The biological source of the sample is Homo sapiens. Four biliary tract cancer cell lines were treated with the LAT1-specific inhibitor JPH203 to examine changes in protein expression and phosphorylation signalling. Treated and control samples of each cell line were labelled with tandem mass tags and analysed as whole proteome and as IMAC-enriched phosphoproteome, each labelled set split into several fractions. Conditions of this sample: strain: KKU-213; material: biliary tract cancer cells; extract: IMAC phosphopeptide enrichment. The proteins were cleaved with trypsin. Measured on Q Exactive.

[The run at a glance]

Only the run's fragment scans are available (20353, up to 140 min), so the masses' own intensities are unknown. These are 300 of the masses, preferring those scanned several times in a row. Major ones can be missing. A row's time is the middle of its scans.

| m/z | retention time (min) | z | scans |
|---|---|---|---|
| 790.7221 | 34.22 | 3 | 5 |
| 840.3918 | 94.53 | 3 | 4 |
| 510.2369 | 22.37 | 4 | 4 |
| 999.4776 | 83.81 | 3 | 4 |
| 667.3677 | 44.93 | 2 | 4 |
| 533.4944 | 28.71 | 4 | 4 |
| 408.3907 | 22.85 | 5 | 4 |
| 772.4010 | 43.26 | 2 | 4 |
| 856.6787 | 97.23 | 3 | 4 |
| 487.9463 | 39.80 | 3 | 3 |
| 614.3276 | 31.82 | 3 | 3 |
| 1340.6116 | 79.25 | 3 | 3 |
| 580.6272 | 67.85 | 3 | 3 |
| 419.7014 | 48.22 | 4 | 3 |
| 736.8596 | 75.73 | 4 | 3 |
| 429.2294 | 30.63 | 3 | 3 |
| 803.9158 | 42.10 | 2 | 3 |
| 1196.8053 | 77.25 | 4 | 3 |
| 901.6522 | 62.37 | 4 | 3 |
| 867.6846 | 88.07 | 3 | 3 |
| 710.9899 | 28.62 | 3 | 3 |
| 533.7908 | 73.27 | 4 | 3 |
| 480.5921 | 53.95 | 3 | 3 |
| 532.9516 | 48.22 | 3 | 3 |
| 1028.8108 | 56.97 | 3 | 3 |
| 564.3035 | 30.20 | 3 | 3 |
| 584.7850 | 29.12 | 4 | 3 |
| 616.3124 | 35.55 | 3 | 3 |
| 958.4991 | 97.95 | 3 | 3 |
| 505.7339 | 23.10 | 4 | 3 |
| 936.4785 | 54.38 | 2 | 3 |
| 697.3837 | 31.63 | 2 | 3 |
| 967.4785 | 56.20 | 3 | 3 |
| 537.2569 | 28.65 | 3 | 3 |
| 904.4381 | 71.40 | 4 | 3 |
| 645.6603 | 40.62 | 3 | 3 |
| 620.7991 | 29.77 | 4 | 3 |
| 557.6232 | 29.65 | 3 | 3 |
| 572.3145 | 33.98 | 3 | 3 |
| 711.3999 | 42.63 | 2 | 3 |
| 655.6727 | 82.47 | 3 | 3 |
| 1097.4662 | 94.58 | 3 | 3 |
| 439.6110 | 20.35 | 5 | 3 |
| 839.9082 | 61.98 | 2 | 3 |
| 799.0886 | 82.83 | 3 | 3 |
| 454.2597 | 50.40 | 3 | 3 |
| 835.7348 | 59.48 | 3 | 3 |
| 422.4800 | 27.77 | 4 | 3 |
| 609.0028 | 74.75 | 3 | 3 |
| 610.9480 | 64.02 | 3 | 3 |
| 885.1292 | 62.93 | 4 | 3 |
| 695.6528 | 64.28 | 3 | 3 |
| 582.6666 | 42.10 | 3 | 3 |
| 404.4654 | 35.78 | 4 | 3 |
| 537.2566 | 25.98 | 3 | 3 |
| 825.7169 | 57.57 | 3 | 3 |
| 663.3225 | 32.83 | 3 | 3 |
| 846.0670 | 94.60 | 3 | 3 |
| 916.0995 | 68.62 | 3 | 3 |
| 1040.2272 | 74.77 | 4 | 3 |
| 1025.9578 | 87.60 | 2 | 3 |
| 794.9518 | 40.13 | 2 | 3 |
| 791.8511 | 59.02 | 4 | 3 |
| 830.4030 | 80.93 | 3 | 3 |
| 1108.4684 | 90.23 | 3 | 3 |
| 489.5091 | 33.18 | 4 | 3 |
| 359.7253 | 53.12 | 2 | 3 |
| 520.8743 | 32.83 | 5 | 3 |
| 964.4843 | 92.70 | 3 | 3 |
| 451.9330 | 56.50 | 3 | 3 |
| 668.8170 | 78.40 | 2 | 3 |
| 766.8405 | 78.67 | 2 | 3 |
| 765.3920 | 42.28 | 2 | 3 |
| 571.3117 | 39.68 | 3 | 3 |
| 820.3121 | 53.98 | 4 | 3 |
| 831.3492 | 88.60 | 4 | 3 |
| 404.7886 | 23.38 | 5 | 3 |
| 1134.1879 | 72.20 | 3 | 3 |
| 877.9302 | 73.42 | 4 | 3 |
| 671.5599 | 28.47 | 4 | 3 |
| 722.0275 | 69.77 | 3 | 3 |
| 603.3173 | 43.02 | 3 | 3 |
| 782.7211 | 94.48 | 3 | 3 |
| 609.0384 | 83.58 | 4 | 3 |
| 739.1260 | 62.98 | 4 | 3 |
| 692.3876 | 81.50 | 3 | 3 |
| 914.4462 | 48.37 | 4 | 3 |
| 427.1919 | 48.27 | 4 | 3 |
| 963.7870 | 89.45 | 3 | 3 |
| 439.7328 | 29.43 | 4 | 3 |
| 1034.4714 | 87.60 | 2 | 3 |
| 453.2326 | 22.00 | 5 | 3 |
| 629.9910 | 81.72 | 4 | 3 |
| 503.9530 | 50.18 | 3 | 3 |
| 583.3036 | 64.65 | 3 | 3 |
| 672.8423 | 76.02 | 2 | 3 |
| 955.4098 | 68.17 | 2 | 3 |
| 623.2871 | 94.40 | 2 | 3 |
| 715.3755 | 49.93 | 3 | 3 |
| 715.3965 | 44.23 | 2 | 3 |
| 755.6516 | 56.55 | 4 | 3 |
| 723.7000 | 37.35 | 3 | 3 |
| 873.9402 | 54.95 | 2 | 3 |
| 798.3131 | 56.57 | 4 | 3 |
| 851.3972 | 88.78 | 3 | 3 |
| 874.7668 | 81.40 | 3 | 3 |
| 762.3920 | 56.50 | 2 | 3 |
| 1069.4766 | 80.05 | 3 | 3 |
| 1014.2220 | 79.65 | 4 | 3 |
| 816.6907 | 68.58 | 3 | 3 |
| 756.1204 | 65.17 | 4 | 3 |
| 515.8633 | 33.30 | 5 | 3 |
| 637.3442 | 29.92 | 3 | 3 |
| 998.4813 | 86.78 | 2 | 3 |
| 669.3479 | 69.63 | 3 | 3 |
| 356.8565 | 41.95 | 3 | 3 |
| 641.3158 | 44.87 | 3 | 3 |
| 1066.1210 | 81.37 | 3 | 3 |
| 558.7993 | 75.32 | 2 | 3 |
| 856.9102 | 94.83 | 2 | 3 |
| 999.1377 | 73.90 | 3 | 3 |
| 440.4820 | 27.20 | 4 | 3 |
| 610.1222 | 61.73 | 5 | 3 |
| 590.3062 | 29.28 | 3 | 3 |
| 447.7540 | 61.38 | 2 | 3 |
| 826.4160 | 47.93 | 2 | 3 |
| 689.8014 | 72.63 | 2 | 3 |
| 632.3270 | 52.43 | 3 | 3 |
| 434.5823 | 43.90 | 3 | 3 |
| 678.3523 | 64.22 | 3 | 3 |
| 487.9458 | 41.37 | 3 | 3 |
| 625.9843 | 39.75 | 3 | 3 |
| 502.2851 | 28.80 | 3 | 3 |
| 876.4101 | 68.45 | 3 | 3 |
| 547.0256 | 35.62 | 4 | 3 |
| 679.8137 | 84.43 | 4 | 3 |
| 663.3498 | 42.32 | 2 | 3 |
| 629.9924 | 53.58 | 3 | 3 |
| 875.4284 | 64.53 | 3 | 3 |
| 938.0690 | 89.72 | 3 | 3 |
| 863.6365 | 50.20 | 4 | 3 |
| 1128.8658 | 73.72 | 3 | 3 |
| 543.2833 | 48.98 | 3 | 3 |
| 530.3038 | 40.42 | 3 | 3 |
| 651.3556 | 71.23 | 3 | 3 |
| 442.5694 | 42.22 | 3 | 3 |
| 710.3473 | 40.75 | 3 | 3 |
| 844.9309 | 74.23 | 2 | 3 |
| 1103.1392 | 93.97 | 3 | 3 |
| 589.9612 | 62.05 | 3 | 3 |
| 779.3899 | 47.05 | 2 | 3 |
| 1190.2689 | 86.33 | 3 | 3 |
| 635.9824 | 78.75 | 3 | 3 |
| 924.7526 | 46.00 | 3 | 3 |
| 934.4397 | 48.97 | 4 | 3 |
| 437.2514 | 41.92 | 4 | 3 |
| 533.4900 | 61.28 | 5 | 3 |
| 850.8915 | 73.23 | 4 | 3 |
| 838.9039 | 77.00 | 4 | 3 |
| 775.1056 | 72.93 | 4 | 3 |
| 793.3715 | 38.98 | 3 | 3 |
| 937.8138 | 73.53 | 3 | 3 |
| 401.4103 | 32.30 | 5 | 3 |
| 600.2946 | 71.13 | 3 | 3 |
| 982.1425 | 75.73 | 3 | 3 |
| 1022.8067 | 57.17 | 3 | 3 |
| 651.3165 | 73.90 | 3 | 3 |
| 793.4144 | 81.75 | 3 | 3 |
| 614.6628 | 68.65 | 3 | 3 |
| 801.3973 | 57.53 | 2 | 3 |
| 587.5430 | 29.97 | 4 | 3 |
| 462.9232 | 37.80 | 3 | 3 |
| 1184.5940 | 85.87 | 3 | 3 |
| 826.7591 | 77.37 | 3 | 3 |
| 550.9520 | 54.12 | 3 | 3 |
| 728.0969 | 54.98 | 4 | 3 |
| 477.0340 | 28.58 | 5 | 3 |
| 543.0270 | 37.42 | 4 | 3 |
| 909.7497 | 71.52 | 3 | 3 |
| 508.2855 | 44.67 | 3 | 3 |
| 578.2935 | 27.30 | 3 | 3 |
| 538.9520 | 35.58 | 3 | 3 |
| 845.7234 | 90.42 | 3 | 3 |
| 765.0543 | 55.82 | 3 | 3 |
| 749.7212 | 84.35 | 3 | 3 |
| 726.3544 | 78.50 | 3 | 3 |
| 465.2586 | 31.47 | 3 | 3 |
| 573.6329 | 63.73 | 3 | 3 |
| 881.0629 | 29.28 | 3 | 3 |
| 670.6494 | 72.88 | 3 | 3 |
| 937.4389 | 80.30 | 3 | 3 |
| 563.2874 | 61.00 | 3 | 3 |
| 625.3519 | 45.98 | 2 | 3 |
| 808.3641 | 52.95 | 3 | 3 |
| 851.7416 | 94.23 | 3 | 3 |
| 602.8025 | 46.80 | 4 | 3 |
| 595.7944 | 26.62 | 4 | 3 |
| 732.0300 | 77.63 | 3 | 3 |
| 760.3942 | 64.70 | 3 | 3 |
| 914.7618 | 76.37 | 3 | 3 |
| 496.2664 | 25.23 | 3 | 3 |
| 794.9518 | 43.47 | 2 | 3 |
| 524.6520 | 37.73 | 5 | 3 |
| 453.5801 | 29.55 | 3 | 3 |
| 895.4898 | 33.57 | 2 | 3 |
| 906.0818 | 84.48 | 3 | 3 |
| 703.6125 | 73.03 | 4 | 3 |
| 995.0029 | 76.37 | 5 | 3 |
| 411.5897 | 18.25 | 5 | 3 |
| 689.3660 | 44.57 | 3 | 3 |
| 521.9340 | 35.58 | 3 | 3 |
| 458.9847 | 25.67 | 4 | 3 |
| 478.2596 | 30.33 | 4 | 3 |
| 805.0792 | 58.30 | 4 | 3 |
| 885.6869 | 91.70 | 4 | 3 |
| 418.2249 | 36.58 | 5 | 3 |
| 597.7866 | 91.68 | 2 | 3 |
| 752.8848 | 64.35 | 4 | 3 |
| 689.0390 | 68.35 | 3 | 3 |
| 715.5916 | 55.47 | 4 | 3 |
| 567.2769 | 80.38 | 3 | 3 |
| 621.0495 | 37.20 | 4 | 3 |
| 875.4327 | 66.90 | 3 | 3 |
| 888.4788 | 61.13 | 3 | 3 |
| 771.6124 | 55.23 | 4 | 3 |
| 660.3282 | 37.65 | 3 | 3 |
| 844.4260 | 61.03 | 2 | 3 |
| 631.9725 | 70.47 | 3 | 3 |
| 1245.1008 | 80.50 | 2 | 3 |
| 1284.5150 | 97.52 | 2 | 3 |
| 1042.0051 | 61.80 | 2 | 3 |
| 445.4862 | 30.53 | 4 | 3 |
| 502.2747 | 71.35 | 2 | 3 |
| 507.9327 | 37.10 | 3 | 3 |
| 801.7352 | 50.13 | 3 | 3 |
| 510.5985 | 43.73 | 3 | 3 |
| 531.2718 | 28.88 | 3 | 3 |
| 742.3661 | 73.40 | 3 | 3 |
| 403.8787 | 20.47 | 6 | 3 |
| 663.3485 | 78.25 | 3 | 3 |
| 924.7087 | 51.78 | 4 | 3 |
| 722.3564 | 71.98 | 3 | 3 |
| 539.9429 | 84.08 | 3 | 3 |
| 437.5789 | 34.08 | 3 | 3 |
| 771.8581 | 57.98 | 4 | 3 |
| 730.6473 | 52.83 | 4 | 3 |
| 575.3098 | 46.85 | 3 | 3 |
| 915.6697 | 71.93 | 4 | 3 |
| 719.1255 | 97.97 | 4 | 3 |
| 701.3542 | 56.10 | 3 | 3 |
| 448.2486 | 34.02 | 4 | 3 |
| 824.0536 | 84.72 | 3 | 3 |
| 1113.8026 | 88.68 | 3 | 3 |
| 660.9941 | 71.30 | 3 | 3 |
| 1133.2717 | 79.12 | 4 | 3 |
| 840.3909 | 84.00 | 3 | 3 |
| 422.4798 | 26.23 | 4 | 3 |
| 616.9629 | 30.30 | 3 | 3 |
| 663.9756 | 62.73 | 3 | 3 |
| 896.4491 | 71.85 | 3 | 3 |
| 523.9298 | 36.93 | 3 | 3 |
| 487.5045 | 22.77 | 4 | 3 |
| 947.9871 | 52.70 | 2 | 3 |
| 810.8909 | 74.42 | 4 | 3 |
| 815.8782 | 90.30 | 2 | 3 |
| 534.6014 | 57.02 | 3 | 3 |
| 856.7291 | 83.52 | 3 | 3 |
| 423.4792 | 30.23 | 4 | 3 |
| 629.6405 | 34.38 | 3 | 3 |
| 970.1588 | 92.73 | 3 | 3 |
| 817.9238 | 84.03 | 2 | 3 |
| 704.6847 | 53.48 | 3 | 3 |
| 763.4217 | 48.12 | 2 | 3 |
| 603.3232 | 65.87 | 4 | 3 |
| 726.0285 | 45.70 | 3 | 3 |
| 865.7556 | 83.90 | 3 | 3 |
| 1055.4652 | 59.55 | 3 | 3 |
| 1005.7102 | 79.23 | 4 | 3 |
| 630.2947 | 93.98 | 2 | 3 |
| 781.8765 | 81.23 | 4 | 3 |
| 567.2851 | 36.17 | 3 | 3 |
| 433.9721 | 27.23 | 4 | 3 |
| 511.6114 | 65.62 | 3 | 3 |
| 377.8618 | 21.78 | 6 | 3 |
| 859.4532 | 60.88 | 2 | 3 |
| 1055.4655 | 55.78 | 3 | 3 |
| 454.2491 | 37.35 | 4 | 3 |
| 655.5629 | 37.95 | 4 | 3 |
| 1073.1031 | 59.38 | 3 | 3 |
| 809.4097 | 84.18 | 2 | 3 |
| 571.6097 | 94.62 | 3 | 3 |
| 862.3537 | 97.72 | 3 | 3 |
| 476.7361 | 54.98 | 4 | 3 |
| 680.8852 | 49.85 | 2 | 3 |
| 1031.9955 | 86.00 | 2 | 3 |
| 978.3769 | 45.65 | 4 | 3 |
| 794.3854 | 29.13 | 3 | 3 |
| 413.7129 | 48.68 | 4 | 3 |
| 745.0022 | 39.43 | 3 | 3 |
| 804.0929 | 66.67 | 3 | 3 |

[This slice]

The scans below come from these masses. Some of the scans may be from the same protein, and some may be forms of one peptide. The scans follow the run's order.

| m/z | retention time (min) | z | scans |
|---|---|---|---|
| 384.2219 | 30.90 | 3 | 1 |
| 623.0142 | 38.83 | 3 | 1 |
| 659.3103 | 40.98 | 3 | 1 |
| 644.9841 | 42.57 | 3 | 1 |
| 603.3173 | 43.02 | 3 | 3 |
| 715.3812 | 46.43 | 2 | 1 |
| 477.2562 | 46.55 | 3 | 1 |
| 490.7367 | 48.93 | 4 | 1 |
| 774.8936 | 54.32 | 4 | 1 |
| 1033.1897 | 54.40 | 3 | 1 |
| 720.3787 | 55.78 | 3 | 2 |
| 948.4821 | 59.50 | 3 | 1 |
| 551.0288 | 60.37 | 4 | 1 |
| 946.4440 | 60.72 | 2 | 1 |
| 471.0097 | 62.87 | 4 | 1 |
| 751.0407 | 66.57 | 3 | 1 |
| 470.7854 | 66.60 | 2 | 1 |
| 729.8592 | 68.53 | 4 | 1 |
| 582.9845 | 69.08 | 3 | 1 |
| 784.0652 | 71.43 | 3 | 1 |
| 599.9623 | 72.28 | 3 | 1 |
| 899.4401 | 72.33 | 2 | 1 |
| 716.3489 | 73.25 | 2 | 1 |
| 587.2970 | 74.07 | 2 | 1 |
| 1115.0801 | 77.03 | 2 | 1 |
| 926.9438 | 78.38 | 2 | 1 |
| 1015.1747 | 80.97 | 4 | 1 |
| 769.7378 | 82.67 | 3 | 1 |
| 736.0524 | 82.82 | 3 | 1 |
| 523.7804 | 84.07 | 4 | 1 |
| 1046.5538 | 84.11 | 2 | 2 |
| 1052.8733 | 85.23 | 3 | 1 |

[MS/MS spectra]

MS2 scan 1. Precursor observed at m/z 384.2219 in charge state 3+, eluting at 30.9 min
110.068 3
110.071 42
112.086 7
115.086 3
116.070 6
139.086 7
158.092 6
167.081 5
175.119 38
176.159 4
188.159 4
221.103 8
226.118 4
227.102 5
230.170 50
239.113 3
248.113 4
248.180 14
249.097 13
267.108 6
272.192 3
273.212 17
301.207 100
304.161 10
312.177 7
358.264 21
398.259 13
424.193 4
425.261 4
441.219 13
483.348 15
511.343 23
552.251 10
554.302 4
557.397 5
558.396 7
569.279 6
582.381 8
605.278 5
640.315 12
Interpreted peaks:
301.207 b1
230.170 intact tag
110.071 imm. H
175.119 y1
511.343 b3
273.212 a1
483.348 a3
249.097 int(HE-H2O)
398.259 b2
441.219 y3
640.315 y5
304.161 y2
552.251 y4-NH3
582.381 b4
112.086 imm. R-NH3
569.279 y4
158.092 y1-NH3
267.108 int(HE)
424.193 y3-NH3
239.113 int(HE-CO)
Best hit: (+229.16)-APLAQHER (high, 99%)
Source protein: Catenin delta-1 (CTNND1, O60716)

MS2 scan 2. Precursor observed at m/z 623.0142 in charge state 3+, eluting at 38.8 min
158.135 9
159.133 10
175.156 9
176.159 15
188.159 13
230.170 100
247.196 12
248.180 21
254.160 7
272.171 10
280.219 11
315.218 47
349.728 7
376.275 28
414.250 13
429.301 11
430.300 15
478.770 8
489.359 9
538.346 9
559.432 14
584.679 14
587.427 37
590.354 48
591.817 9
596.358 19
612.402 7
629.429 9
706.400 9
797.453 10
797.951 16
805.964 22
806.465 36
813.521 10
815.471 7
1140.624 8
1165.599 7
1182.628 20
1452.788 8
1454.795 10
Interpreted peaks:
230.170 intact tag
590.354 p-H3PO4³⁺
315.218 y3²⁺
587.427 b1
376.275 y1
1182.628 y8-H3PO4
559.432 a1
414.250 y5-H3PO4²⁺
813.521 b3
629.429 y3
591.817 y8-H3PO4²⁺
1140.624 b6-H3PO4
478.770 y6-H3PO4²⁺
612.402 y3-NH3
349.728 y4-H3PO4²⁺
Best hit: (+229.16)-K(+229.16)PEEES(+79.97)PRK(+229.16) (high, 99%)
Source protein: Nuclear autoantigenic sperm protein (NASP, P49321)

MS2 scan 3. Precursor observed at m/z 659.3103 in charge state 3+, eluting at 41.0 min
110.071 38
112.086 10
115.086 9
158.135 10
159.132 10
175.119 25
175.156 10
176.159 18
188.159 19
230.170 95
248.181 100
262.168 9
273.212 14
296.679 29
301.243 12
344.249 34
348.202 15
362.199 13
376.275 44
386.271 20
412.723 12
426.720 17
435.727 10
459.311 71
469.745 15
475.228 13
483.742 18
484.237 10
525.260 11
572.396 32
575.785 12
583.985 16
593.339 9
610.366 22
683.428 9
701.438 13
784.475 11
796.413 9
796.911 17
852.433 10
Interpreted peaks:
230.170 intact tag
459.311 y2-CH4SO
376.275 y1
110.071 imm. H
572.396 y3-CH4SO
296.679 b3-H3PO4²⁺
386.271 b1
483.742 b6-H3PO4²⁺
426.720 b5-H3PO4²⁺
701.438 y4-CH4SO
362.199 b4-H3PO4²⁺
852.433 b5-H3PO4
112.086 imm. R-NH3
262.168 b2²⁺
Best hit: (+229.16)-RHS(+79.97)MENM(+15.99)ELM(+15.99)K(+229.16) (high, 99%)
Source protein: G-protein-signaling modulator 2 (GPSM2, P81274)

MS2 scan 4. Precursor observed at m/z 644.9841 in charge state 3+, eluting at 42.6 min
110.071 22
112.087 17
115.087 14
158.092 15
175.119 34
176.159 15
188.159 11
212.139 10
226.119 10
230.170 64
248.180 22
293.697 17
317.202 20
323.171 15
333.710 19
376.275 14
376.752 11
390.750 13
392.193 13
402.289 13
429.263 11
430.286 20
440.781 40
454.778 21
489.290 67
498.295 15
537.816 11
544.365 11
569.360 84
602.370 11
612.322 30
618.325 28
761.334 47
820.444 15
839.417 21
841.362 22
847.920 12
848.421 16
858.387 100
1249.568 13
Interpreted peaks:
858.387 y7
569.360 b3-NH3
489.290 b7-H3PO4²⁺
230.170 intact tag
761.334 y6
175.119 y1
612.322 p-H3PO4³⁺
841.362 y7-NH3
454.778 b6²⁺
430.286 b2
317.202 b1
333.710 b4-NH3²⁺
293.697 b3²⁺
112.087 imm. R-NH3
158.092 y1-NH3
323.171 int(PPQ)
1249.568 y11-H3PO4
390.750 b5²⁺
402.289 a2
537.816 b8-H3PO4²⁺
226.119 int(PQ)
Best hit: (+229.16)-SIRPPQS(+79.97)PPQNC(+57.02)SR (high, 99%)
Source protein: Ras-related protein Rab-40C (RAB40C, Q96S21)

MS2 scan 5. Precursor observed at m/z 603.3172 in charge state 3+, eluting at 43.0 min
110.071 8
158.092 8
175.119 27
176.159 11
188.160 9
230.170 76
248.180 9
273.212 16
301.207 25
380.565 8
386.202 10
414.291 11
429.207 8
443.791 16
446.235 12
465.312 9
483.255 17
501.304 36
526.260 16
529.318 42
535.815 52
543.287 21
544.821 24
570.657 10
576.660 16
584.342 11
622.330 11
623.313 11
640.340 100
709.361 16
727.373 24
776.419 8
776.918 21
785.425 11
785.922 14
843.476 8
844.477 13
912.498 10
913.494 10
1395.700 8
Interpreted peaks:
640.340 y6
230.170 intact tag
535.815 b6-H3PO4²⁺
529.318 b3
501.304 b5²⁺
175.119 y1
301.207 b1
543.287 y5
709.361 y7-H3PO4
273.212 a1
443.791 b4²⁺
526.260 y5-NH3
446.235 y4
584.342 b7-H3PO4²⁺
414.291 b2
622.330 y6-H2O
623.313 y6-NH3
570.657 p-H3PO4³⁺
158.092 y1-NH3
429.207 y4-NH3
Best hit: (+229.16)-ALDK(+229.16)DS(+79.97)PPPSSR (high, 99%)
Source protein: B-cell lymphoma/leukemia 11B (BCL11B, Q9C0K0)

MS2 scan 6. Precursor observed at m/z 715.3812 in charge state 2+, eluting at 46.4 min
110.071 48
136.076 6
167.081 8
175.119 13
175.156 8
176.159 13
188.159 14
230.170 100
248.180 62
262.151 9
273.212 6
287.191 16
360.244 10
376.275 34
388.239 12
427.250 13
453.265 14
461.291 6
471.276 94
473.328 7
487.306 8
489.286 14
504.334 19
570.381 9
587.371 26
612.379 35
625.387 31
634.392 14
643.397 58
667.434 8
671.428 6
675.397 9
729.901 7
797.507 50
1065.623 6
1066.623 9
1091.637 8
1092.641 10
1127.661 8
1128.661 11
Interpreted peaks:
230.170 intact tag
471.276 b3-H3PO4
797.507 y5-CH4SO
376.275 y1
587.371 y3-CH4SO
504.334 y2
287.191 b1
388.239 b2
360.244 a2
487.306 y2-NH3
Best hit: (+229.16)-GTT(+79.97)PLM(+15.99)QK(+229.16) (high, 99%)
Source protein: a variant or close relative of Catenin delta-1 (CTNND1, O60716)

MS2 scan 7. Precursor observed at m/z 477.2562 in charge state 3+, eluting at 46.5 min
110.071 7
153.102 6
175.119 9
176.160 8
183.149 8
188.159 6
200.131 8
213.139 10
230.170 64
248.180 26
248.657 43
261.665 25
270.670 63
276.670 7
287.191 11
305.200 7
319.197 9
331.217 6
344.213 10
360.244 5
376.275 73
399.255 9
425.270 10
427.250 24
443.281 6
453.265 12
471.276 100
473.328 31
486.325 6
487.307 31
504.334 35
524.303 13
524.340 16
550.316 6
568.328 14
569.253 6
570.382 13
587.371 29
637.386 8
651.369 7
Same neutral mass as scan 6, in a different charge state and at about the same time. Recurring here: that scan's b1, y1 and y2.
Interpreted peaks:
471.276 b3-H3PO4
376.275 y1
230.170 intact tag
504.334 y2
487.307 y2-NH3
587.371 y3-CH4SO
568.328 b4-H3PO4
287.191 b1
651.369 y3
486.325 y2-H2O
569.253 b3
360.244 a2
Best hit: (+229.16)-GTT(+79.97)PLM(+15.99)QK(+229.16) (medium, 70%) / (+229.16)-GT(+79.97)TPLM(+15.99)QK(+229.16) (very low, 30%)
The fragments leave the site open.
Source protein: a variant or close relative of Catenin delta-1 (CTNND1, O60716)

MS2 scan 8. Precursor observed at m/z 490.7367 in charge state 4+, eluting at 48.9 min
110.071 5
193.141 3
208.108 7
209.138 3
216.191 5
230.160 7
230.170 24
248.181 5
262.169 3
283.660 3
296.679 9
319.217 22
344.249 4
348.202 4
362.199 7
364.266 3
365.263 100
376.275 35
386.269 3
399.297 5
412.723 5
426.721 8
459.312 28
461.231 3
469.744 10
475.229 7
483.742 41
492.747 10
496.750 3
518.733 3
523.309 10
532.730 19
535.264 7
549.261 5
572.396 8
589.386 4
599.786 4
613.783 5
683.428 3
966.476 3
Relative to scan 3, the neutral mass is about 15.99 Da lighter. The peaks in common include that scan's b1, b2²⁺ and y1.
Interpreted peaks:
483.742 b6-H3PO4²⁺
376.275 y1
459.312 y2-CH4SO
230.170 intact tag
532.730 b6²⁺
523.309 y2
296.679 b3-H3PO4²⁺
572.396 y3-CH4SO
426.721 b5-H3PO4²⁺
362.199 b4-H3PO4²⁺
549.261 b7-H3PO4²⁺
613.783 b8-H3PO4²⁺
110.071 imm. H
386.269 b1
262.169 b2²⁺
966.476 b6-H3PO4
Best hit: (+229.16)-RHS(+79.97)MENMELM(+15.99)K(+229.16) (high, 99%)
Source protein: G-protein-signaling modulator 2 (GPSM2, P81274)

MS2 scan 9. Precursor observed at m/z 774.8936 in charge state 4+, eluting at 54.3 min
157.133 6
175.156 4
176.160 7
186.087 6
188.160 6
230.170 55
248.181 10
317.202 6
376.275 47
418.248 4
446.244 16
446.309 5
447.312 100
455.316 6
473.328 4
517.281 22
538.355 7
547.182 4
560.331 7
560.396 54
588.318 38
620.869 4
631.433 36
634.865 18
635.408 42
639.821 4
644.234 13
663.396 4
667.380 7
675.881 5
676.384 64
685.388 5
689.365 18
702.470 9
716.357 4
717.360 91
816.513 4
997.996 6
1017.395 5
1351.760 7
Interpreted peaks:
447.312 y2
717.360 b5
676.384 b9-H3PO4²⁺
230.170 intact tag
560.396 y3
376.275 y1
588.318 b4
631.433 y4
517.281 b3
634.865 b8²⁺
689.365 a5
446.244 b2
644.234 int(PPSSC(+57.02)D)
702.470 y5
1351.760 b9-H3PO4
317.202 b1
186.087 int(NA)
997.996 b15-H3PO4²⁺
455.316 int(PK(+229.16))
547.182 int(PSSC(+57.02)D)
816.513 y6
418.248 a2
Best hit: (+229.16)-SEAAEPPK(+229.16)T(+79.97)PPSSC(+57.02)DSTNAAIAK(+229.16) (fairly high, 85%) / (+229.16)-SEAAEPPK(+229.16)TPPS(+79.97)SC(+57.02)DSTNAAIAK(+229.16) (very low, 5%) / (+229.16)-SEAAEPPK(+229.16)TPPSS(+79.97)C(+57.02)DSTNAAIAK(+229.16) (very low, 5%)
The fragments leave the site open.
Source protein: N-lysine methyltransferase KMT5A (KMT5A, Q9NQR1)

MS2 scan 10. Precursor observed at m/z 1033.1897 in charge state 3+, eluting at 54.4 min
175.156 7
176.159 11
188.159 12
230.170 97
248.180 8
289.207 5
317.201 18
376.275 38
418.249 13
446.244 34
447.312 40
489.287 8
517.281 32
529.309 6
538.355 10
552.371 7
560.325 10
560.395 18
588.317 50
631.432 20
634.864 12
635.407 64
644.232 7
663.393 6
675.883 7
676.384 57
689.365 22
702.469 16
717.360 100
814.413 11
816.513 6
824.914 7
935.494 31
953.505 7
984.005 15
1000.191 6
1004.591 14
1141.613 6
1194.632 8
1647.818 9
Interpreted peaks:
717.360 b5
230.170 intact tag
676.384 b9-H3PO4²⁺
588.317 b4
447.312 y2
376.275 y1
446.244 b2
517.281 b3
689.365 a5
631.432 y4
317.201 b1
560.395 y3
702.469 y5
1004.591 y8
418.249 a2
634.864 b8²⁺
814.413 b6
560.325 a4
1647.818 y14
489.287 a3
552.371 int(PPK(+229.16))
644.232 int(PPSSC(+57.02)D)
816.513 y6
1000.191 p-H3PO4³⁺
1141.613 y18-H3PO4²⁺
289.207 a1
Best hit: (+229.16)-SEAAEPPK(+229.16)T(+79.97)PPSSC(+57.02)DSTNAAIAK(+229.16) picked at isotope +1 (high, 99%)
Source protein: N-lysine methyltransferase KMT5A (KMT5A, Q9NQR1)

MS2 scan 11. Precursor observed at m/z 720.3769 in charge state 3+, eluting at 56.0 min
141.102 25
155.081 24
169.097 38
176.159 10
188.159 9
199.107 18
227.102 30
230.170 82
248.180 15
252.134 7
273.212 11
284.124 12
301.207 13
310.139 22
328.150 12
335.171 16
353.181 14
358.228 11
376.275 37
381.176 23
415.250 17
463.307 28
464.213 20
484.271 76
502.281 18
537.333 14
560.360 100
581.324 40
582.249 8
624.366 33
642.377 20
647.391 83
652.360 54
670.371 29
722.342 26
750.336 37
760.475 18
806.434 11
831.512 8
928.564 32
Interpreted peaks:
560.360 y3
647.391 y4
230.170 intact tag
484.271 b4-H3PO4
652.360 b6-H3PO4
581.324 b5-H3PO4
169.097 int(PA)
376.275 y1
750.336 b6
928.564 y7
227.102 int(PE)
463.307 y2
722.342 a6
141.102 int(PA-CO)
155.081 int(PG)
381.176 int(PGPE)
310.139 int(PET-H2O)
199.107 int(TP)
760.475 y5
415.250 b3
301.207 b1
284.124 int(GPE)
328.150 int(PET)
273.212 a1
806.434 b8-H3PO4
358.228 b2
831.512 y6
582.249 b4
252.134 int(PGP)
Best hit: (+229.16)-AGGS(+79.97)PAPGPETPAISPSK(+229.16) (high, 98%)
Source protein: Deoxyuridine 5'-triphosphate nucleotidohydrolase, mitochondrial (DUT, P33316)

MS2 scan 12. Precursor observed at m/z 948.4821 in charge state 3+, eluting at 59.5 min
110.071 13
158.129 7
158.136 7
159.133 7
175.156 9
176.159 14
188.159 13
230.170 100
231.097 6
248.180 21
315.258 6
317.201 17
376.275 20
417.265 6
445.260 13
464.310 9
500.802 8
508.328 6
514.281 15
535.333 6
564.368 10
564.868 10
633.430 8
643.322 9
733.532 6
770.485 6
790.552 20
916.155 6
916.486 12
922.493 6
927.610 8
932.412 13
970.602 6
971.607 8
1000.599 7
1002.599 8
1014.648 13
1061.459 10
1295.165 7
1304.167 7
Interpreted peaks:
230.170 intact tag
376.275 y1
790.552 y3
317.201 b1
514.281 b3-H3PO4
932.412 b7-H3PO4
110.071 imm. H
1014.648 y5
445.260 b2
564.868 y6²⁺ 13C
1061.459 b8-H3PO4
564.368 y6²⁺
464.310 y4²⁺
643.322 b4-H3PO4
927.610 y4
733.532 y2
417.265 a2
Best hit: (+229.16)-SQS(+79.97)ESSDEVTELDLSHGK(+229.16)K(+229.16) (medium, 80%) / (+229.16)-SQSES(+79.97)SDEVTELDLSHGK(+229.16)K(+229.16) (very low, 10%) / (+229.16)-SQSESS(+79.97)DEVTELDLSHGK(+229.16)K(+229.16) (very low, 5%)
The fragments leave the site open.
Source protein: C2 domain-containing protein 5 (C2CD5, Q86YS7)

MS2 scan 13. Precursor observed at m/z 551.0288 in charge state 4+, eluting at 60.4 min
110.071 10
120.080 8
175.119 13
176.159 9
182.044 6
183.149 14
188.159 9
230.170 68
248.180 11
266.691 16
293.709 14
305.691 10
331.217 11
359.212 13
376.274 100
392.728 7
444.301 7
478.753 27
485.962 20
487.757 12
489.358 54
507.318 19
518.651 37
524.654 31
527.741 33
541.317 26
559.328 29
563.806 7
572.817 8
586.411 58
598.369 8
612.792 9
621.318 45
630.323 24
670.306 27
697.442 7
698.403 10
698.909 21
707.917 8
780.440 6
Interpreted peaks:
376.274 y1
230.170 intact tag
586.411 y3
489.358 y2
621.318 b10-H3PO4²⁺
527.741 b7²⁺
559.328 b3
670.306 b10²⁺
478.753 b7-H3PO4²⁺
541.317 b3-H2O
293.709 y3²⁺
331.217 b1
698.403 b4-NH3
612.792 b9²⁺
392.728 b5-H3PO4²⁺
444.301 b2
563.806 b9-H3PO4²⁺
697.442 y4-H2O
Best hit: (+229.16)-TLDRS(+79.97)GDLGDM(+15.99)EPLK(+229.16) (high, 99%)
Source protein: Catenin delta-1 (CTNND1, O60716)

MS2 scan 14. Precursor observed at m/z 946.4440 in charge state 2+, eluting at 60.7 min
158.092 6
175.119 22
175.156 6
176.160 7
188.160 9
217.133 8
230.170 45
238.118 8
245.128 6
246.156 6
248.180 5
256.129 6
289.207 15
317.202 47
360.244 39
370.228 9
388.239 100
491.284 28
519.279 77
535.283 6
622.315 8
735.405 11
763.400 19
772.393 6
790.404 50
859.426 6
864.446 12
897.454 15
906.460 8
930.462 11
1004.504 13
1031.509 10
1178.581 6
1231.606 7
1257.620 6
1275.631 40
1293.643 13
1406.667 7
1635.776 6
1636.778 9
Interpreted peaks:
388.239 b2
519.279 b3
790.404 y8
317.202 b1
230.170 intact tag
1275.631 y13-H3PO4
360.244 a2
491.284 a3
175.119 y1
763.400 b5
289.207 a1
897.454 p-H3PO4²⁺
1004.504 b8-H3PO4
864.446 b6
735.405 a5
930.462 y10-H3PO4
1031.509 y11-H3PO4
370.228 b2-H2O
622.315 y6
217.133 int(PF-CO)
238.118 int(PAS-H2O)
1406.667 y14-H3PO4
535.283 y5
772.393 y8-H2O
256.129 int(PAS)
246.156 y2
1178.581 y12-H3PO4
158.092 y1-NH3
859.426 y9-H3PO4
245.128 int(PF)
Best hit: (+229.16)-SAMPFTAS(+79.97)PASSTTAR (high, 99%)
Source protein: PDZ and LIM domain protein 1 (PDLIM1, O00151)

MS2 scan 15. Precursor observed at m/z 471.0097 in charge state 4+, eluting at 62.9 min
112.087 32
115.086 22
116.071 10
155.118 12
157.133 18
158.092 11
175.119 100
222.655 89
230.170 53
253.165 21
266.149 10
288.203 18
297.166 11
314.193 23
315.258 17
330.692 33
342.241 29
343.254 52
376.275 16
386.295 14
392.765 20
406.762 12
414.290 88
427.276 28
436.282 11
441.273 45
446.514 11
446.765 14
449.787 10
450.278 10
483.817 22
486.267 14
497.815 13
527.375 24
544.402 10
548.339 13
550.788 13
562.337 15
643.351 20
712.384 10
Interpreted peaks:
175.119 y1
222.655 y3²⁺
414.290 b2
230.170 intact tag
343.254 b1
441.273 b6-H3PO4²⁺
330.692 y5²⁺
112.087 imm. R-NH3
342.241 b4²⁺
427.276 y3-NH3
527.375 b3
314.193 y2-NH3
643.351 y5-NH3
315.258 a1
562.337 b8-H3PO4²⁺
446.765 p-H3PO4⁴⁺ 13C
486.267 y8-H3PO4²⁺
386.295 a2
550.788 y9-H3PO4²⁺
497.815 b7-H3PO4²⁺
406.762 b5²⁺
446.514 p-H3PO4⁴⁺
158.092 y1-NH3
Best hit: (+229.16)-LAIRES(+79.97)IESEIRR (high, 99%)
Source protein: Transitional endoplasmic reticulum ATPase (VCP, P55072)

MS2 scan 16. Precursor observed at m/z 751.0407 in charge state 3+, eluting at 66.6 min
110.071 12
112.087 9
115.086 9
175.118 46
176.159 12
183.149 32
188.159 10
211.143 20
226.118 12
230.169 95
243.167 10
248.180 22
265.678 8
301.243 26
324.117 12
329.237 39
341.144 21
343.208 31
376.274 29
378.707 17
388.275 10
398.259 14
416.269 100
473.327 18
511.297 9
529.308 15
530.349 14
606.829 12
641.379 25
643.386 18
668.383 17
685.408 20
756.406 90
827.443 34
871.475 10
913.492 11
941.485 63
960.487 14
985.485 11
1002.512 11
Interpreted peaks:
416.269 b2
230.169 intact tag
756.406 b5
941.485 b7
175.118 y1
329.237 b1
827.443 b6
183.149 int(PL-CO)
343.208 y6-H3PO4²⁺
301.243 a1
641.379 b4
341.144 int(PQD)
685.408 y6-H3PO4
211.143 int(PL)
398.259 b2-H2O
606.829 y11-H3PO4²⁺
226.118 int(PQ)
913.492 a7
1002.512 y9-H3PO4
871.475 y8-H3PO4
388.275 a2
112.087 imm. R-NH3
Best hit: (+229.16)-VSPQDANPLMAN(+0.98)GT(+79.97)LTRR (fairly high, 90%)
Source protein: Catenin delta-1 (CTNND1, O60716)

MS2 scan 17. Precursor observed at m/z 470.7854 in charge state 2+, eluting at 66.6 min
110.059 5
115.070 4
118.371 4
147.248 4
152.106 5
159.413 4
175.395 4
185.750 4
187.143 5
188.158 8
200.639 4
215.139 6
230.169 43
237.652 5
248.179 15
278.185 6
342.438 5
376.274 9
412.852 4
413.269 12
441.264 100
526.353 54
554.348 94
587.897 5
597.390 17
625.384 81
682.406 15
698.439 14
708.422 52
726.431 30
Interpreted peaks: nothing assigned
Best hit: no confident match

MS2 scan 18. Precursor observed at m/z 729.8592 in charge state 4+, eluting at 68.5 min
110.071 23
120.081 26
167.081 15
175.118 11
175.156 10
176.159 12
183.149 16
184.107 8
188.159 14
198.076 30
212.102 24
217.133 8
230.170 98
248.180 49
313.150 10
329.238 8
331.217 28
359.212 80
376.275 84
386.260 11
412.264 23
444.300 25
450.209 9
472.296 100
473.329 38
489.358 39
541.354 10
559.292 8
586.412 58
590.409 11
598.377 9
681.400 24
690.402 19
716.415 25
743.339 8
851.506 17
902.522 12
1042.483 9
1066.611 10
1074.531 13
Interpreted peaks:
472.296 b2
230.170 intact tag
376.275 y1
359.212 b1
586.412 y3
489.358 y2
331.217 a1
120.081 imm. F
716.415 b4
444.300 a2
212.102 int(PN)
110.071 imm. H
1074.531 b7
541.354 a3
313.150 int(PNT)
450.209 int(PNTH)
184.107 int(PN-CO)
Best hit: (+229.16)-EIPFNEDPNPNTHSSGPST(+79.97)PLK(+229.16) (very low, 30%) / (+229.16)-EIPFNEDPNPNTHSSGPS(+79.97)TPLK(+229.16) (very low, 15%) / (+229.16)-EIPFNEDPNPNTHS(+79.97)SGPSTPLK(+229.16) (very low, 15%) / (+229.16)-EIPFNEDPNPNTHSS(+79.97)GPSTPLK(+229.16) (very low, 15%)
The fragments leave the site open.
Source protein: C2 domain-containing protein 5 (C2CD5, Q86YS7), if the peptide is right

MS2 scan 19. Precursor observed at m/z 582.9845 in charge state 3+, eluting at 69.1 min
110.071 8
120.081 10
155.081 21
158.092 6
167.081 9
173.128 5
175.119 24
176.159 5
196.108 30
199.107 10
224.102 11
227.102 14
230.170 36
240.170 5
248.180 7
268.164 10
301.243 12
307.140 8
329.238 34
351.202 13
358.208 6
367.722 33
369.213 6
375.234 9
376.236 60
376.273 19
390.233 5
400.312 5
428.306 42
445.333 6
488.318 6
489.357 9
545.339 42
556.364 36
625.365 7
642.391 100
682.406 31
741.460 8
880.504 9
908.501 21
Interpreted peaks:
642.391 y6
428.306 b2
545.339 y5
230.170 intact tag
556.364 b3
329.238 b1
682.406 b5-H3PO4
175.119 y1
155.081 int(PG)
908.501 b7-H3PO4
227.102 int(PE)
301.243 a1
268.164 int(PGI)
199.107 int(PE-CO)
375.234 y3
741.460 y7
625.365 y6-NH3
488.318 y4
369.213 int(PGIT)
158.092 y1-NH3
358.208 y3-NH3
400.312 a2
Best hit: (+229.16)-VVQGS(+79.97)PEVPGITVR (high, 99%)
Source protein: Integrator complex subunit 1 (INTS1, Q8N201)

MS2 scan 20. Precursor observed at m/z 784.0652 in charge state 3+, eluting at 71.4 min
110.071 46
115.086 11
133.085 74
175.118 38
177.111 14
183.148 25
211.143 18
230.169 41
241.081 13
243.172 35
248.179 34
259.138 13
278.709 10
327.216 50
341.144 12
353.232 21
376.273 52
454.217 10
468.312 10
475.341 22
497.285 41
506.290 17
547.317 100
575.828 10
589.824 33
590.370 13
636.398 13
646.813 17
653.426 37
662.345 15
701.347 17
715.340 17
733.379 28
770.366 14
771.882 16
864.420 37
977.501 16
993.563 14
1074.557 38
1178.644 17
Interpreted peaks:
547.317 y5
327.216 b4-H3PO4²⁺
497.285 b7-H3PO4²⁺
230.169 intact tag
175.118 y1
653.426 b4-H3PO4
243.172 b2²⁺
589.824 b9-H3PO4²⁺
1178.644 b9-H3PO4
993.563 b7-H3PO4
259.138 y2-NH3
341.144 int(PQD)
468.312 b2-NH3
Best hit: (+229.16)-VRVS(+79.97)PQDANPLMANGTLTR picked at isotope +1 (low, 60%)
Source protein: Catenin delta-1 (CTNND1, O60716), if the peptide is right

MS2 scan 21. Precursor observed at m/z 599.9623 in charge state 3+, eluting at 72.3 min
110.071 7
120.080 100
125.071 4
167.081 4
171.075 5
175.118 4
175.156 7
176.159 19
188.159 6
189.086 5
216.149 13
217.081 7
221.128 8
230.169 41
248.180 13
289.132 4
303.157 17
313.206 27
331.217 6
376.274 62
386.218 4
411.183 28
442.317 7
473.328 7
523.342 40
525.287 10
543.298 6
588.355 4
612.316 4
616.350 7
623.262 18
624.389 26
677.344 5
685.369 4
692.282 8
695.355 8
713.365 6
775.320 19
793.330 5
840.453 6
Interpreted peaks:
120.080 imm. F
376.274 y1
230.169 intact tag
523.342 y2
411.183 b1
624.389 y3
623.262 b3
525.287 b3-H3PO4
692.282 b4-H2O
217.081 int(SE)
713.365 b5-H3PO4
793.330 b5-H2O
171.075 int(ST-H2O)
189.086 int(ST)
612.316 b4-H3PO4
Best hit: (+229.16)-T(+79.97)PDSTFSETFK(+229.16) (high, 99%)
Source protein: Grainyhead-like protein 1 homolog (GRHL1, Q9NZI5)

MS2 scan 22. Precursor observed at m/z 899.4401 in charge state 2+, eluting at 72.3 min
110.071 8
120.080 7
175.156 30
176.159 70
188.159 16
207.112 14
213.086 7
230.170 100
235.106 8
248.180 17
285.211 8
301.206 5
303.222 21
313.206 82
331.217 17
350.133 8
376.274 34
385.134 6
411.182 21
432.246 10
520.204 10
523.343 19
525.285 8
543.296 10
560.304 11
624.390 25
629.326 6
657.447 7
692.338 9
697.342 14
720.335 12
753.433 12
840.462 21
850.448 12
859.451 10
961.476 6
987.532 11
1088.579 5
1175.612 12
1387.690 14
The same neutral mass as scan 21, in a different charge state and at about the same time. Shared peaks include scan 21's b1, y1, y2 and y3.
Interpreted peaks:
230.170 intact tag
376.274 y1
624.390 y3
411.182 b1
840.462 y5
523.343 y2
1387.690 y10
753.433 y4
1175.612 y8
850.448 p-H3PO4²⁺
987.532 y6
525.285 b3-H3PO4
120.080 imm. F
1088.579 y7
Best hit: (+229.16)-T(+79.97)PDSTFSETFK(+229.16) (high, 99%)
Source protein: Grainyhead-like protein 1 homolog (GRHL1, Q9NZI5)

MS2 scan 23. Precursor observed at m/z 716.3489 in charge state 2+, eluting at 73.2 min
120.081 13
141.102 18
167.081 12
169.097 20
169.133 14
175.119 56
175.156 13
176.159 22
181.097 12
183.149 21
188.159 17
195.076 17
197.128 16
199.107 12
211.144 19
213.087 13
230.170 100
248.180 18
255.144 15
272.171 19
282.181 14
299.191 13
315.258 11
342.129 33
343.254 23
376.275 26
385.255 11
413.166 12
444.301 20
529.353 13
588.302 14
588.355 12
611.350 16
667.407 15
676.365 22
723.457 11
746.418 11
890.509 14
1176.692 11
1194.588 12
Interpreted peaks:
230.170 intact tag
175.119 y1
588.302 b4-H3PO4
120.081 imm. F
746.418 y6
Best hit: (+229.16)-S(+79.97)MSAPVIFDR (low, 55%)
Source protein: Sorting nexin-2 (SNX2, O60749), if the peptide is right

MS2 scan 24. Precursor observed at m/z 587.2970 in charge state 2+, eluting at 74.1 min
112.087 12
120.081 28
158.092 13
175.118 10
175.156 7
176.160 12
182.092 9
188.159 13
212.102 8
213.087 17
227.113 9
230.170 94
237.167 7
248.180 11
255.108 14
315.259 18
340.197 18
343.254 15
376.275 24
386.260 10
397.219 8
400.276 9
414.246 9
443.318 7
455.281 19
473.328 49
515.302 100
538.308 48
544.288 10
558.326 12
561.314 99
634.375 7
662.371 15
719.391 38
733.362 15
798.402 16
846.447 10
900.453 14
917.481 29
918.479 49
Interpreted peaks:
515.302 b3
561.314 y5-H3PO4
230.170 intact tag
538.308 p-H3PO4²⁺
719.391 b5
120.081 imm. F
315.259 a1
662.371 b4
343.254 b1
733.362 y7-H3PO4
158.092 y1-NH3
112.087 imm. R-NH3
175.118 y1
400.276 b2
414.246 y4-H3PO4
634.375 a4
Best hit: (+229.16)-LGDFGLS(+79.97)R (high, 99%)
Source protein: Focal adhesion kinase 1 (PTK2, Q05397) (or a close relative)

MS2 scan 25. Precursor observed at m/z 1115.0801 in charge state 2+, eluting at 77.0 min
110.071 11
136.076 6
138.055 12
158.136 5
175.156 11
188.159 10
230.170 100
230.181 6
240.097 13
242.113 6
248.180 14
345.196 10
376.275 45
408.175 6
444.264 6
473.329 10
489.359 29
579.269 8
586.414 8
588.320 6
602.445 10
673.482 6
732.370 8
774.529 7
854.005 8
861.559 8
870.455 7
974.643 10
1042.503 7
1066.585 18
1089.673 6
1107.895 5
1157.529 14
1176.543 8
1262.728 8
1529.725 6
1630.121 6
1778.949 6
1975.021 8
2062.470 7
Interpreted peaks:
230.170 intact tag
376.275 y1
489.359 y2
1157.529 b10-H3PO4
240.097 b3-H3PO4
602.445 y3
974.643 y7
861.559 y6
579.269 b10-H3PO4²⁺
870.455 b7-H3PO4
774.529 y5
1042.503 b9-H3PO4
673.482 y4
1089.673 y8
1529.725 b14-H3PO4
Best hit: (+42.01)-AS(+79.97)GADSK(+229.16)GDDLSTAILK(+229.16) (low, 55%) / (+42.01)-ASGADS(+79.97)K(+229.16)GDDLSTAILK(+229.16) (low, 45%)
The fragments leave the site open.
Source protein: Transitional endoplasmic reticulum ATPase (VCP, P55072)

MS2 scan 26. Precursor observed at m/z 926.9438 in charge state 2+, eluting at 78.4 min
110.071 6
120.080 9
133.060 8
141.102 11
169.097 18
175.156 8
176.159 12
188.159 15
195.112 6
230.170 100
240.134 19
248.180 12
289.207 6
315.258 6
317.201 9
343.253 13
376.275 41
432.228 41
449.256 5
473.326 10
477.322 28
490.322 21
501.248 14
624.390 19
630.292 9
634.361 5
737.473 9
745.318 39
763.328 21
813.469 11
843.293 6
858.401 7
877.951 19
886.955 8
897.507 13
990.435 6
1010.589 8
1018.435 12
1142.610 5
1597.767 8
Interpreted peaks:
230.170 intact tag
376.275 y1
432.228 b2
745.318 b5-H3PO4
477.322 y2
624.390 y3
877.951 p-H3PO4²⁺
501.248 b3-H3PO4
897.507 y5
1018.435 b7-H3PO4
630.292 b4-H3PO4
317.201 b1
737.473 y4
120.080 imm. F
1010.589 y6
858.401 b6-H3PO4
289.207 a1
843.293 b5
449.256 y5²⁺
Best hit: (+229.16)-SDS(+79.97)EDIC(+57.02)LFTK(+229.16) (high, 99%)
Source protein: Ribosomal L1 domain-containing protein 1 (RSL1D1, O76021)

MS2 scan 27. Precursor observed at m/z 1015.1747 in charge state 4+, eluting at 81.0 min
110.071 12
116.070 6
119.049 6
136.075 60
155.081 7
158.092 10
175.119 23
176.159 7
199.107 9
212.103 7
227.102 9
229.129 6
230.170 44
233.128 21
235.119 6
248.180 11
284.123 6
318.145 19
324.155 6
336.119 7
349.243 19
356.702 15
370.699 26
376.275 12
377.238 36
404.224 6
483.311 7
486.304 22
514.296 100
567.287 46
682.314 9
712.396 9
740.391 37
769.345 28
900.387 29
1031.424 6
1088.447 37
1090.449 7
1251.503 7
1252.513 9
Interpreted peaks:
514.296 b2
136.075 imm. Y
567.287 y5
230.170 intact tag
740.391 b4
1088.447 y10
377.238 b1
900.387 y8
769.345 y7
370.699 b4²⁺
175.119 y1
486.304 a2
318.145 int(PYG)
349.243 a1
110.071 imm. H
158.092 y1-NH3
712.396 a4
682.314 y6
227.102 int(PE)
199.107 int(PE-CO)
1252.513 y11 13C
336.119 int(GYD)
1251.503 y11
324.155 int(PEP)
235.119 int(HP)
404.224 y4
229.129 y2-NH3
1031.424 y9
Best hit: (+229.16)-FHPEPYGLEDDQRS(+79.97)M(+15.99)GYDDLDYGMMSDYGTAR picked at isotope +1 (medium, 65%) / (+229.16)-FHPEPYGLEDDQRSM(+15.99)GY(+79.97)DDLDYGMMSDYGTAR picked at isotope +1 (very low, 15%) / (+229.16)-FHPEPY(+79.97)GLEDDQRSM(+15.99)GYDDLDYGMMSDYGTAR picked at isotope +1 (very low, 5%)
The fragments leave the site open.
Source protein: Catenin delta-1 (CTNND1, O60716)

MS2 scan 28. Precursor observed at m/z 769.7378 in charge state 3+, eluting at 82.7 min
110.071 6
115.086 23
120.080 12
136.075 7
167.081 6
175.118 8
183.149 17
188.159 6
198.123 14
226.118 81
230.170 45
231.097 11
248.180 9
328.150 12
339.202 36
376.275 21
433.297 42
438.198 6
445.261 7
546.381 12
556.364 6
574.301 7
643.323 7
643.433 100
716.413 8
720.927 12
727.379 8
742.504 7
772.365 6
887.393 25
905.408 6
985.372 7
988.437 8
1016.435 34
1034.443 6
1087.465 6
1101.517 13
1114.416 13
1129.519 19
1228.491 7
Interpreted peaks:
643.433 y4
226.118 int(PQ)
230.170 intact tag
433.297 y2
339.202 int(IPQ)
1016.435 b7-H3PO4
887.393 b6-H3PO4
376.275 y1
1129.519 b8-H3PO4
198.123 int(PQ-CO)
1114.416 b7
546.381 y3
445.261 b2
985.372 b6
574.301 b3
643.323 b4-H3PO4
742.504 y5
772.365 b5-H3PO4
Best hit: (+229.16)-TNES(+79.97)EDEIPQLVPIGK(+229.16) (high, 99%)
Source protein: Ribosomal L1 domain-containing protein 1 (RSL1D1, O76021)

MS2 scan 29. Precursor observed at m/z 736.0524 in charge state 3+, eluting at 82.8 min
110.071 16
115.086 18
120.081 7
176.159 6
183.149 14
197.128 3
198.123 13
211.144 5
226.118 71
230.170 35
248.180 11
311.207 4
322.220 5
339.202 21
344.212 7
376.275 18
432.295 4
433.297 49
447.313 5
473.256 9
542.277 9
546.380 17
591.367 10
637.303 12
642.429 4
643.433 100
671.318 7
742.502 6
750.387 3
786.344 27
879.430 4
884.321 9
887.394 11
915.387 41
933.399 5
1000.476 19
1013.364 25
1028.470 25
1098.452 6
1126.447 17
Compared with scan 28, this peptide measures about 101.06 Da lighter. Shared peaks include scan 28's y1, y2, y3, y4 and y5. Shifted by that mass: scan 28's b2 to 344.212 (b1 here), b3 to 473.256 (b2 here), b6 to 884.321 (b5 here), b7 to 1013.364 (b6 here).
Interpreted peaks:
643.433 y4
226.118 int(PQ)
433.297 y2
915.387 b6-H3PO4
230.170 intact tag
786.344 b5-H3PO4
1028.470 b7-H3PO4
1013.364 b6
339.202 int(IPQ)
376.275 y1
1126.447 b7
546.380 y3
183.149 int(IP-CO)
198.123 int(PQ-CO)
884.321 b5
542.277 b3-H3PO4
473.256 b2
344.212 b1
671.318 b4-H3PO4
1098.452 a7
742.502 y5
211.144 int(IP)
322.220 y4²⁺
197.128 int(VP)
Best hit: (+229.16)-NES(+79.97)EDEIPQLVPIGK(+229.16) (high, 99%)
Source protein: Ribosomal L1 domain-containing protein 1 (RSL1D1, O76021)

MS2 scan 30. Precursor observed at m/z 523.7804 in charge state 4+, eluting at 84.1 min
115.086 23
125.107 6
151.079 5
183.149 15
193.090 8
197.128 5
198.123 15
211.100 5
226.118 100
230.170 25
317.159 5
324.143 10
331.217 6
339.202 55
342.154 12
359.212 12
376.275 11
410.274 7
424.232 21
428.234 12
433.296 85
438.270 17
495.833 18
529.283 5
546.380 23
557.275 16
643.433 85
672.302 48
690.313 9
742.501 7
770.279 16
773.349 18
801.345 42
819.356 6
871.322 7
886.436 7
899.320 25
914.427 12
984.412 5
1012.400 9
Relative to scan 29, this peptide measures about 114.04 Da lighter. The peaks in common include scan 29's y1, y2, y3, y4 and y5. Moved by the same mass: scan 29's b2 to 359.212 (b1 here), b5 to 770.279 (b4 here), b6 to 899.320 (b5 here), b7 to 1012.400 (b6 here).
Interpreted peaks:
226.118 int(PQ)
643.433 y4
433.296 y2
339.202 int(IPQ)
672.302 b4-H3PO4
801.345 b5-H3PO4
230.170 intact tag
899.320 b5
546.380 y3
438.270 int(PQLV)
770.279 b4
557.275 b3-H3PO4
198.123 int(PQ-CO)
359.212 b1
914.427 b6-H3PO4
428.234 b2-H3PO4
376.275 y1
1012.400 b6
742.501 y5
871.322 a5
331.217 a1
197.128 int(VP)
984.412 a6
Best hit: (+229.16)-ES(+79.97)EDEIPQLVPIGK(+229.16) (high, 99%)
Source protein: Ribosomal L1 domain-containing protein 1 (RSL1D1, O76021)

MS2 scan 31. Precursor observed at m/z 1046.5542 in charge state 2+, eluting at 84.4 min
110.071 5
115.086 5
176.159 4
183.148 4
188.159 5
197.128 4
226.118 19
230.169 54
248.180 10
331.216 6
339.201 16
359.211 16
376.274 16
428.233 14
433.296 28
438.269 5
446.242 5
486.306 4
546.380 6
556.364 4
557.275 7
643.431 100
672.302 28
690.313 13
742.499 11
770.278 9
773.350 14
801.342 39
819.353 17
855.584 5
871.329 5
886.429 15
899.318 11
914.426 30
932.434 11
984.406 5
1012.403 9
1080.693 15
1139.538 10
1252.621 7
The same neutral mass as scan 30, at another charge and at about the same time. Recurring here: scan 30's b4, b5, b6, y1, y2, y3, y4 and y5.
Interpreted peaks:
643.431 y4
230.169 intact tag
801.342 b5-H3PO4
914.426 b6-H3PO4
433.296 y2
672.302 b4-H3PO4
226.118 int(PQ)
339.201 int(IPQ)
359.211 b1
376.274 y1
1080.693 y8
428.233 b2-H3PO4
899.318 b5
742.499 y5
1139.538 b8-H3PO4
1012.403 b6
770.278 b4
557.275 b3-H3PO4
1252.621 b9-H3PO4
546.380 y3
331.216 a1
438.269 int(PQLV)
984.406 a6
855.584 y6
871.329 a5
197.128 int(VP)
Best hit: (+229.16)-ES(+79.97)EDEIPQLVPIGK(+229.16) (high, 99%)
Source protein: Ribosomal L1 domain-containing protein 1 (RSL1D1, O76021)

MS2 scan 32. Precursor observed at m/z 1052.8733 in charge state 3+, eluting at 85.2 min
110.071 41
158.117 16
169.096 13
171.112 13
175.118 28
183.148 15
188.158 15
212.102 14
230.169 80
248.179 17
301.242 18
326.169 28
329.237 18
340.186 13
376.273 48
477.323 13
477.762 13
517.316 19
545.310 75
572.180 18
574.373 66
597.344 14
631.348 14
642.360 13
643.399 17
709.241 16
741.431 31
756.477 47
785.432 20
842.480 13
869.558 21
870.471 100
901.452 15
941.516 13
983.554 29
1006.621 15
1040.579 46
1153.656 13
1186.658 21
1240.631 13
Interpreted peaks:
870.471 b6
230.169 intact tag
545.310 b3
574.373 y3
376.273 y1
756.477 y5-H3PO4
1040.579 b8
110.071 imm. H
741.431 b5
983.554 b7
326.169 int(EPV)
869.558 y6-H3PO4
517.316 a3
301.242 a1
572.180 int(PDEDD)
329.237 b1
643.399 y4-H3PO4
709.241 int(PDEDDH)
1006.621 y7-H3PO4
477.323 y2
642.360 b4
171.112 int(IG)
842.480 a6
1153.656 b9
Best hit: (+229.16)-VSEPVEIGIQVTPDEDDHLLS(+79.97)PTK(+229.16) (high, 99%)
Source protein: B-cell lymphoma/leukemia 11B (BCL11B, Q9C0K0)

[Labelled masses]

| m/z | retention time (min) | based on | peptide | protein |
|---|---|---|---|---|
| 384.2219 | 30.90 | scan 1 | (+229.16)-APLAQHER | CTNND1 |
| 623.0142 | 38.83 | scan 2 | (+229.16)-K(+229.16)PEEES(+79.97)PRK(+229.16) | NASP |
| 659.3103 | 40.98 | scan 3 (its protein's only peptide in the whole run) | (+229.16)-RHS(+79.97)MENM(+15.99)ELM(+15.99)K(+229.16) | GPSM2 (rests on one peptide) |
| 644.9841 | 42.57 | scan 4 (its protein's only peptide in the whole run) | (+229.16)-SIRPPQS(+79.97)PPQNC(+57.02)SR | RAB40C (rests on one peptide) |
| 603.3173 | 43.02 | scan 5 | (+229.16)-ALDK(+229.16)DS(+79.97)PPPSSR | BCL11B |
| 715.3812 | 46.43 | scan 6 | (+229.16)-GTT(+79.97)PLM(+15.99)QK(+229.16) | a variant or close relative of CTNND1 |
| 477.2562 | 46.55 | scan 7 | (+229.16)-GTT(+79.97)PLM(+15.99)QK(+229.16) (site uncertain) | a variant or close relative of CTNND1 |
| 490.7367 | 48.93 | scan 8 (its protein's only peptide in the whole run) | (+229.16)-RHS(+79.97)MENMELM(+15.99)K(+229.16) | GPSM2 (rests on one peptide) |
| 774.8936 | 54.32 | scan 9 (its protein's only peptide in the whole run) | (+229.16)-SEAAEPPK(+229.16)T(+79.97)PPSSC(+57.02)DSTNAAIAK(+229.16) (site uncertain) | KMT5A (rests on one peptide) |
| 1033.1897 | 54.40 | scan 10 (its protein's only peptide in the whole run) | (+229.16)-SEAAEPPK(+229.16)T(+79.97)PPSSC(+57.02)DSTNAAIAK(+229.16) picked at isotope +1 | KMT5A (rests on one peptide) |
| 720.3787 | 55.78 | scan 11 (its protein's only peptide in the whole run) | (+229.16)-AGGS(+79.97)PAPGPETPAISPSK(+229.16) | DUT (rests on one peptide) |
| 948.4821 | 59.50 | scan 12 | (+229.16)-SQS(+79.97)ESSDEVTELDLSHGK(+229.16)K(+229.16) (site uncertain) | C2CD5 |
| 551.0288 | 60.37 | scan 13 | (+229.16)-TLDRS(+79.97)GDLGDM(+15.99)EPLK(+229.16) | CTNND1 |
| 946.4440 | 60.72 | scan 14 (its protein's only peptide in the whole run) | (+229.16)-SAMPFTAS(+79.97)PASSTTAR | PDLIM1 (rests on one peptide) |
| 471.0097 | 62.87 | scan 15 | (+229.16)-LAIRES(+79.97)IESEIRR | VCP |
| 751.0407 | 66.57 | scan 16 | (+229.16)-VSPQDANPLMAN(+0.98)GT(+79.97)LTRR | CTNND1 |
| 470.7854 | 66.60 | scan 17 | unassigned | - |
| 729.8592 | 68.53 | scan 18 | (+229.16)-EIPFNEDPNPNTHSSGPST(+79.97)PLK(+229.16) (only a guess) | C2CD5, if the peptide is right |
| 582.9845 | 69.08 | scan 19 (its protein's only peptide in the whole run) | (+229.16)-VVQGS(+79.97)PEVPGITVR | INTS1 (rests on one peptide) |
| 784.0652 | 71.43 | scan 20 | (+229.16)-VRVS(+79.97)PQDANPLMANGTLTR picked at isotope +1 (uncertain) | CTNND1, if the peptide is right |
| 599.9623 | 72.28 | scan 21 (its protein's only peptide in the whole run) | (+229.16)-T(+79.97)PDSTFSETFK(+229.16) | GRHL1 (rests on one peptide) |
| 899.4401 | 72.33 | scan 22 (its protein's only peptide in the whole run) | (+229.16)-T(+79.97)PDSTFSETFK(+229.16) | GRHL1 (rests on one peptide) |
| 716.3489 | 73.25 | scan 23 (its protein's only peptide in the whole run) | (+229.16)-S(+79.97)MSAPVIFDR (uncertain) | SNX2, if the peptide is right (rests on one peptide) |
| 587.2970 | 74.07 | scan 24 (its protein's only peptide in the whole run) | (+229.16)-LGDFGLS(+79.97)R | PTK2 (or a close relative) (rests on one peptide) |
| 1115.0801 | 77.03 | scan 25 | (+42.01)-AS(+79.97)GADSK(+229.16)GDDLSTAILK(+229.16) (site uncertain) | VCP |
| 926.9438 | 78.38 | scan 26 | (+229.16)-SDS(+79.97)EDIC(+57.02)LFTK(+229.16) | RSL1D1 |
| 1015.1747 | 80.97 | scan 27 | (+229.16)-FHPEPYGLEDDQRS(+79.97)M(+15.99)GYDDLDYGMMSDYGTAR picked at isotope +1 (site uncertain) | CTNND1 |
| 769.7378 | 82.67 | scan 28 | (+229.16)-TNES(+79.97)EDEIPQLVPIGK(+229.16) | RSL1D1 |
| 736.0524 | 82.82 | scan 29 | (+229.16)-NES(+79.97)EDEIPQLVPIGK(+229.16) | RSL1D1 |
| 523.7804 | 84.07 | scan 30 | (+229.16)-ES(+79.97)EDEIPQLVPIGK(+229.16) | RSL1D1 |
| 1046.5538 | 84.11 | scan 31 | (+229.16)-ES(+79.97)EDEIPQLVPIGK(+229.16) | RSL1D1 |
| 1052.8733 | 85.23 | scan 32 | (+229.16)-VSEPVEIGIQVTPDEDDHLLS(+79.97)PTK(+229.16) | BCL11B |

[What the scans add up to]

- Scans 1, 6, 7, 13, 16 and 27: 5 peptides of Catenin delta-1 (CTNND1, O60716) or of its close relatives. Scan 20 may belong here too.
- Scans 5 and 32: 2 peptides of B-cell lymphoma/leukemia 11B (BCL11B, Q9C0K0). These scans cover residues 92-103 and 109-132 of its 894 residues.
- Scans 15 and 25: 2 peptides of Transitional endoplasmic reticulum ATPase (VCP, P55072). These scans cover residues 2-18 and 697-709 of its 806 residues.
- Scans 26, 28, 29, 30 and 31: 4 peptides of Ribosomal L1 domain-containing protein 1 (RSL1D1, O76021). These scans cover residues 90-100 and 358-373 of its 490 residues.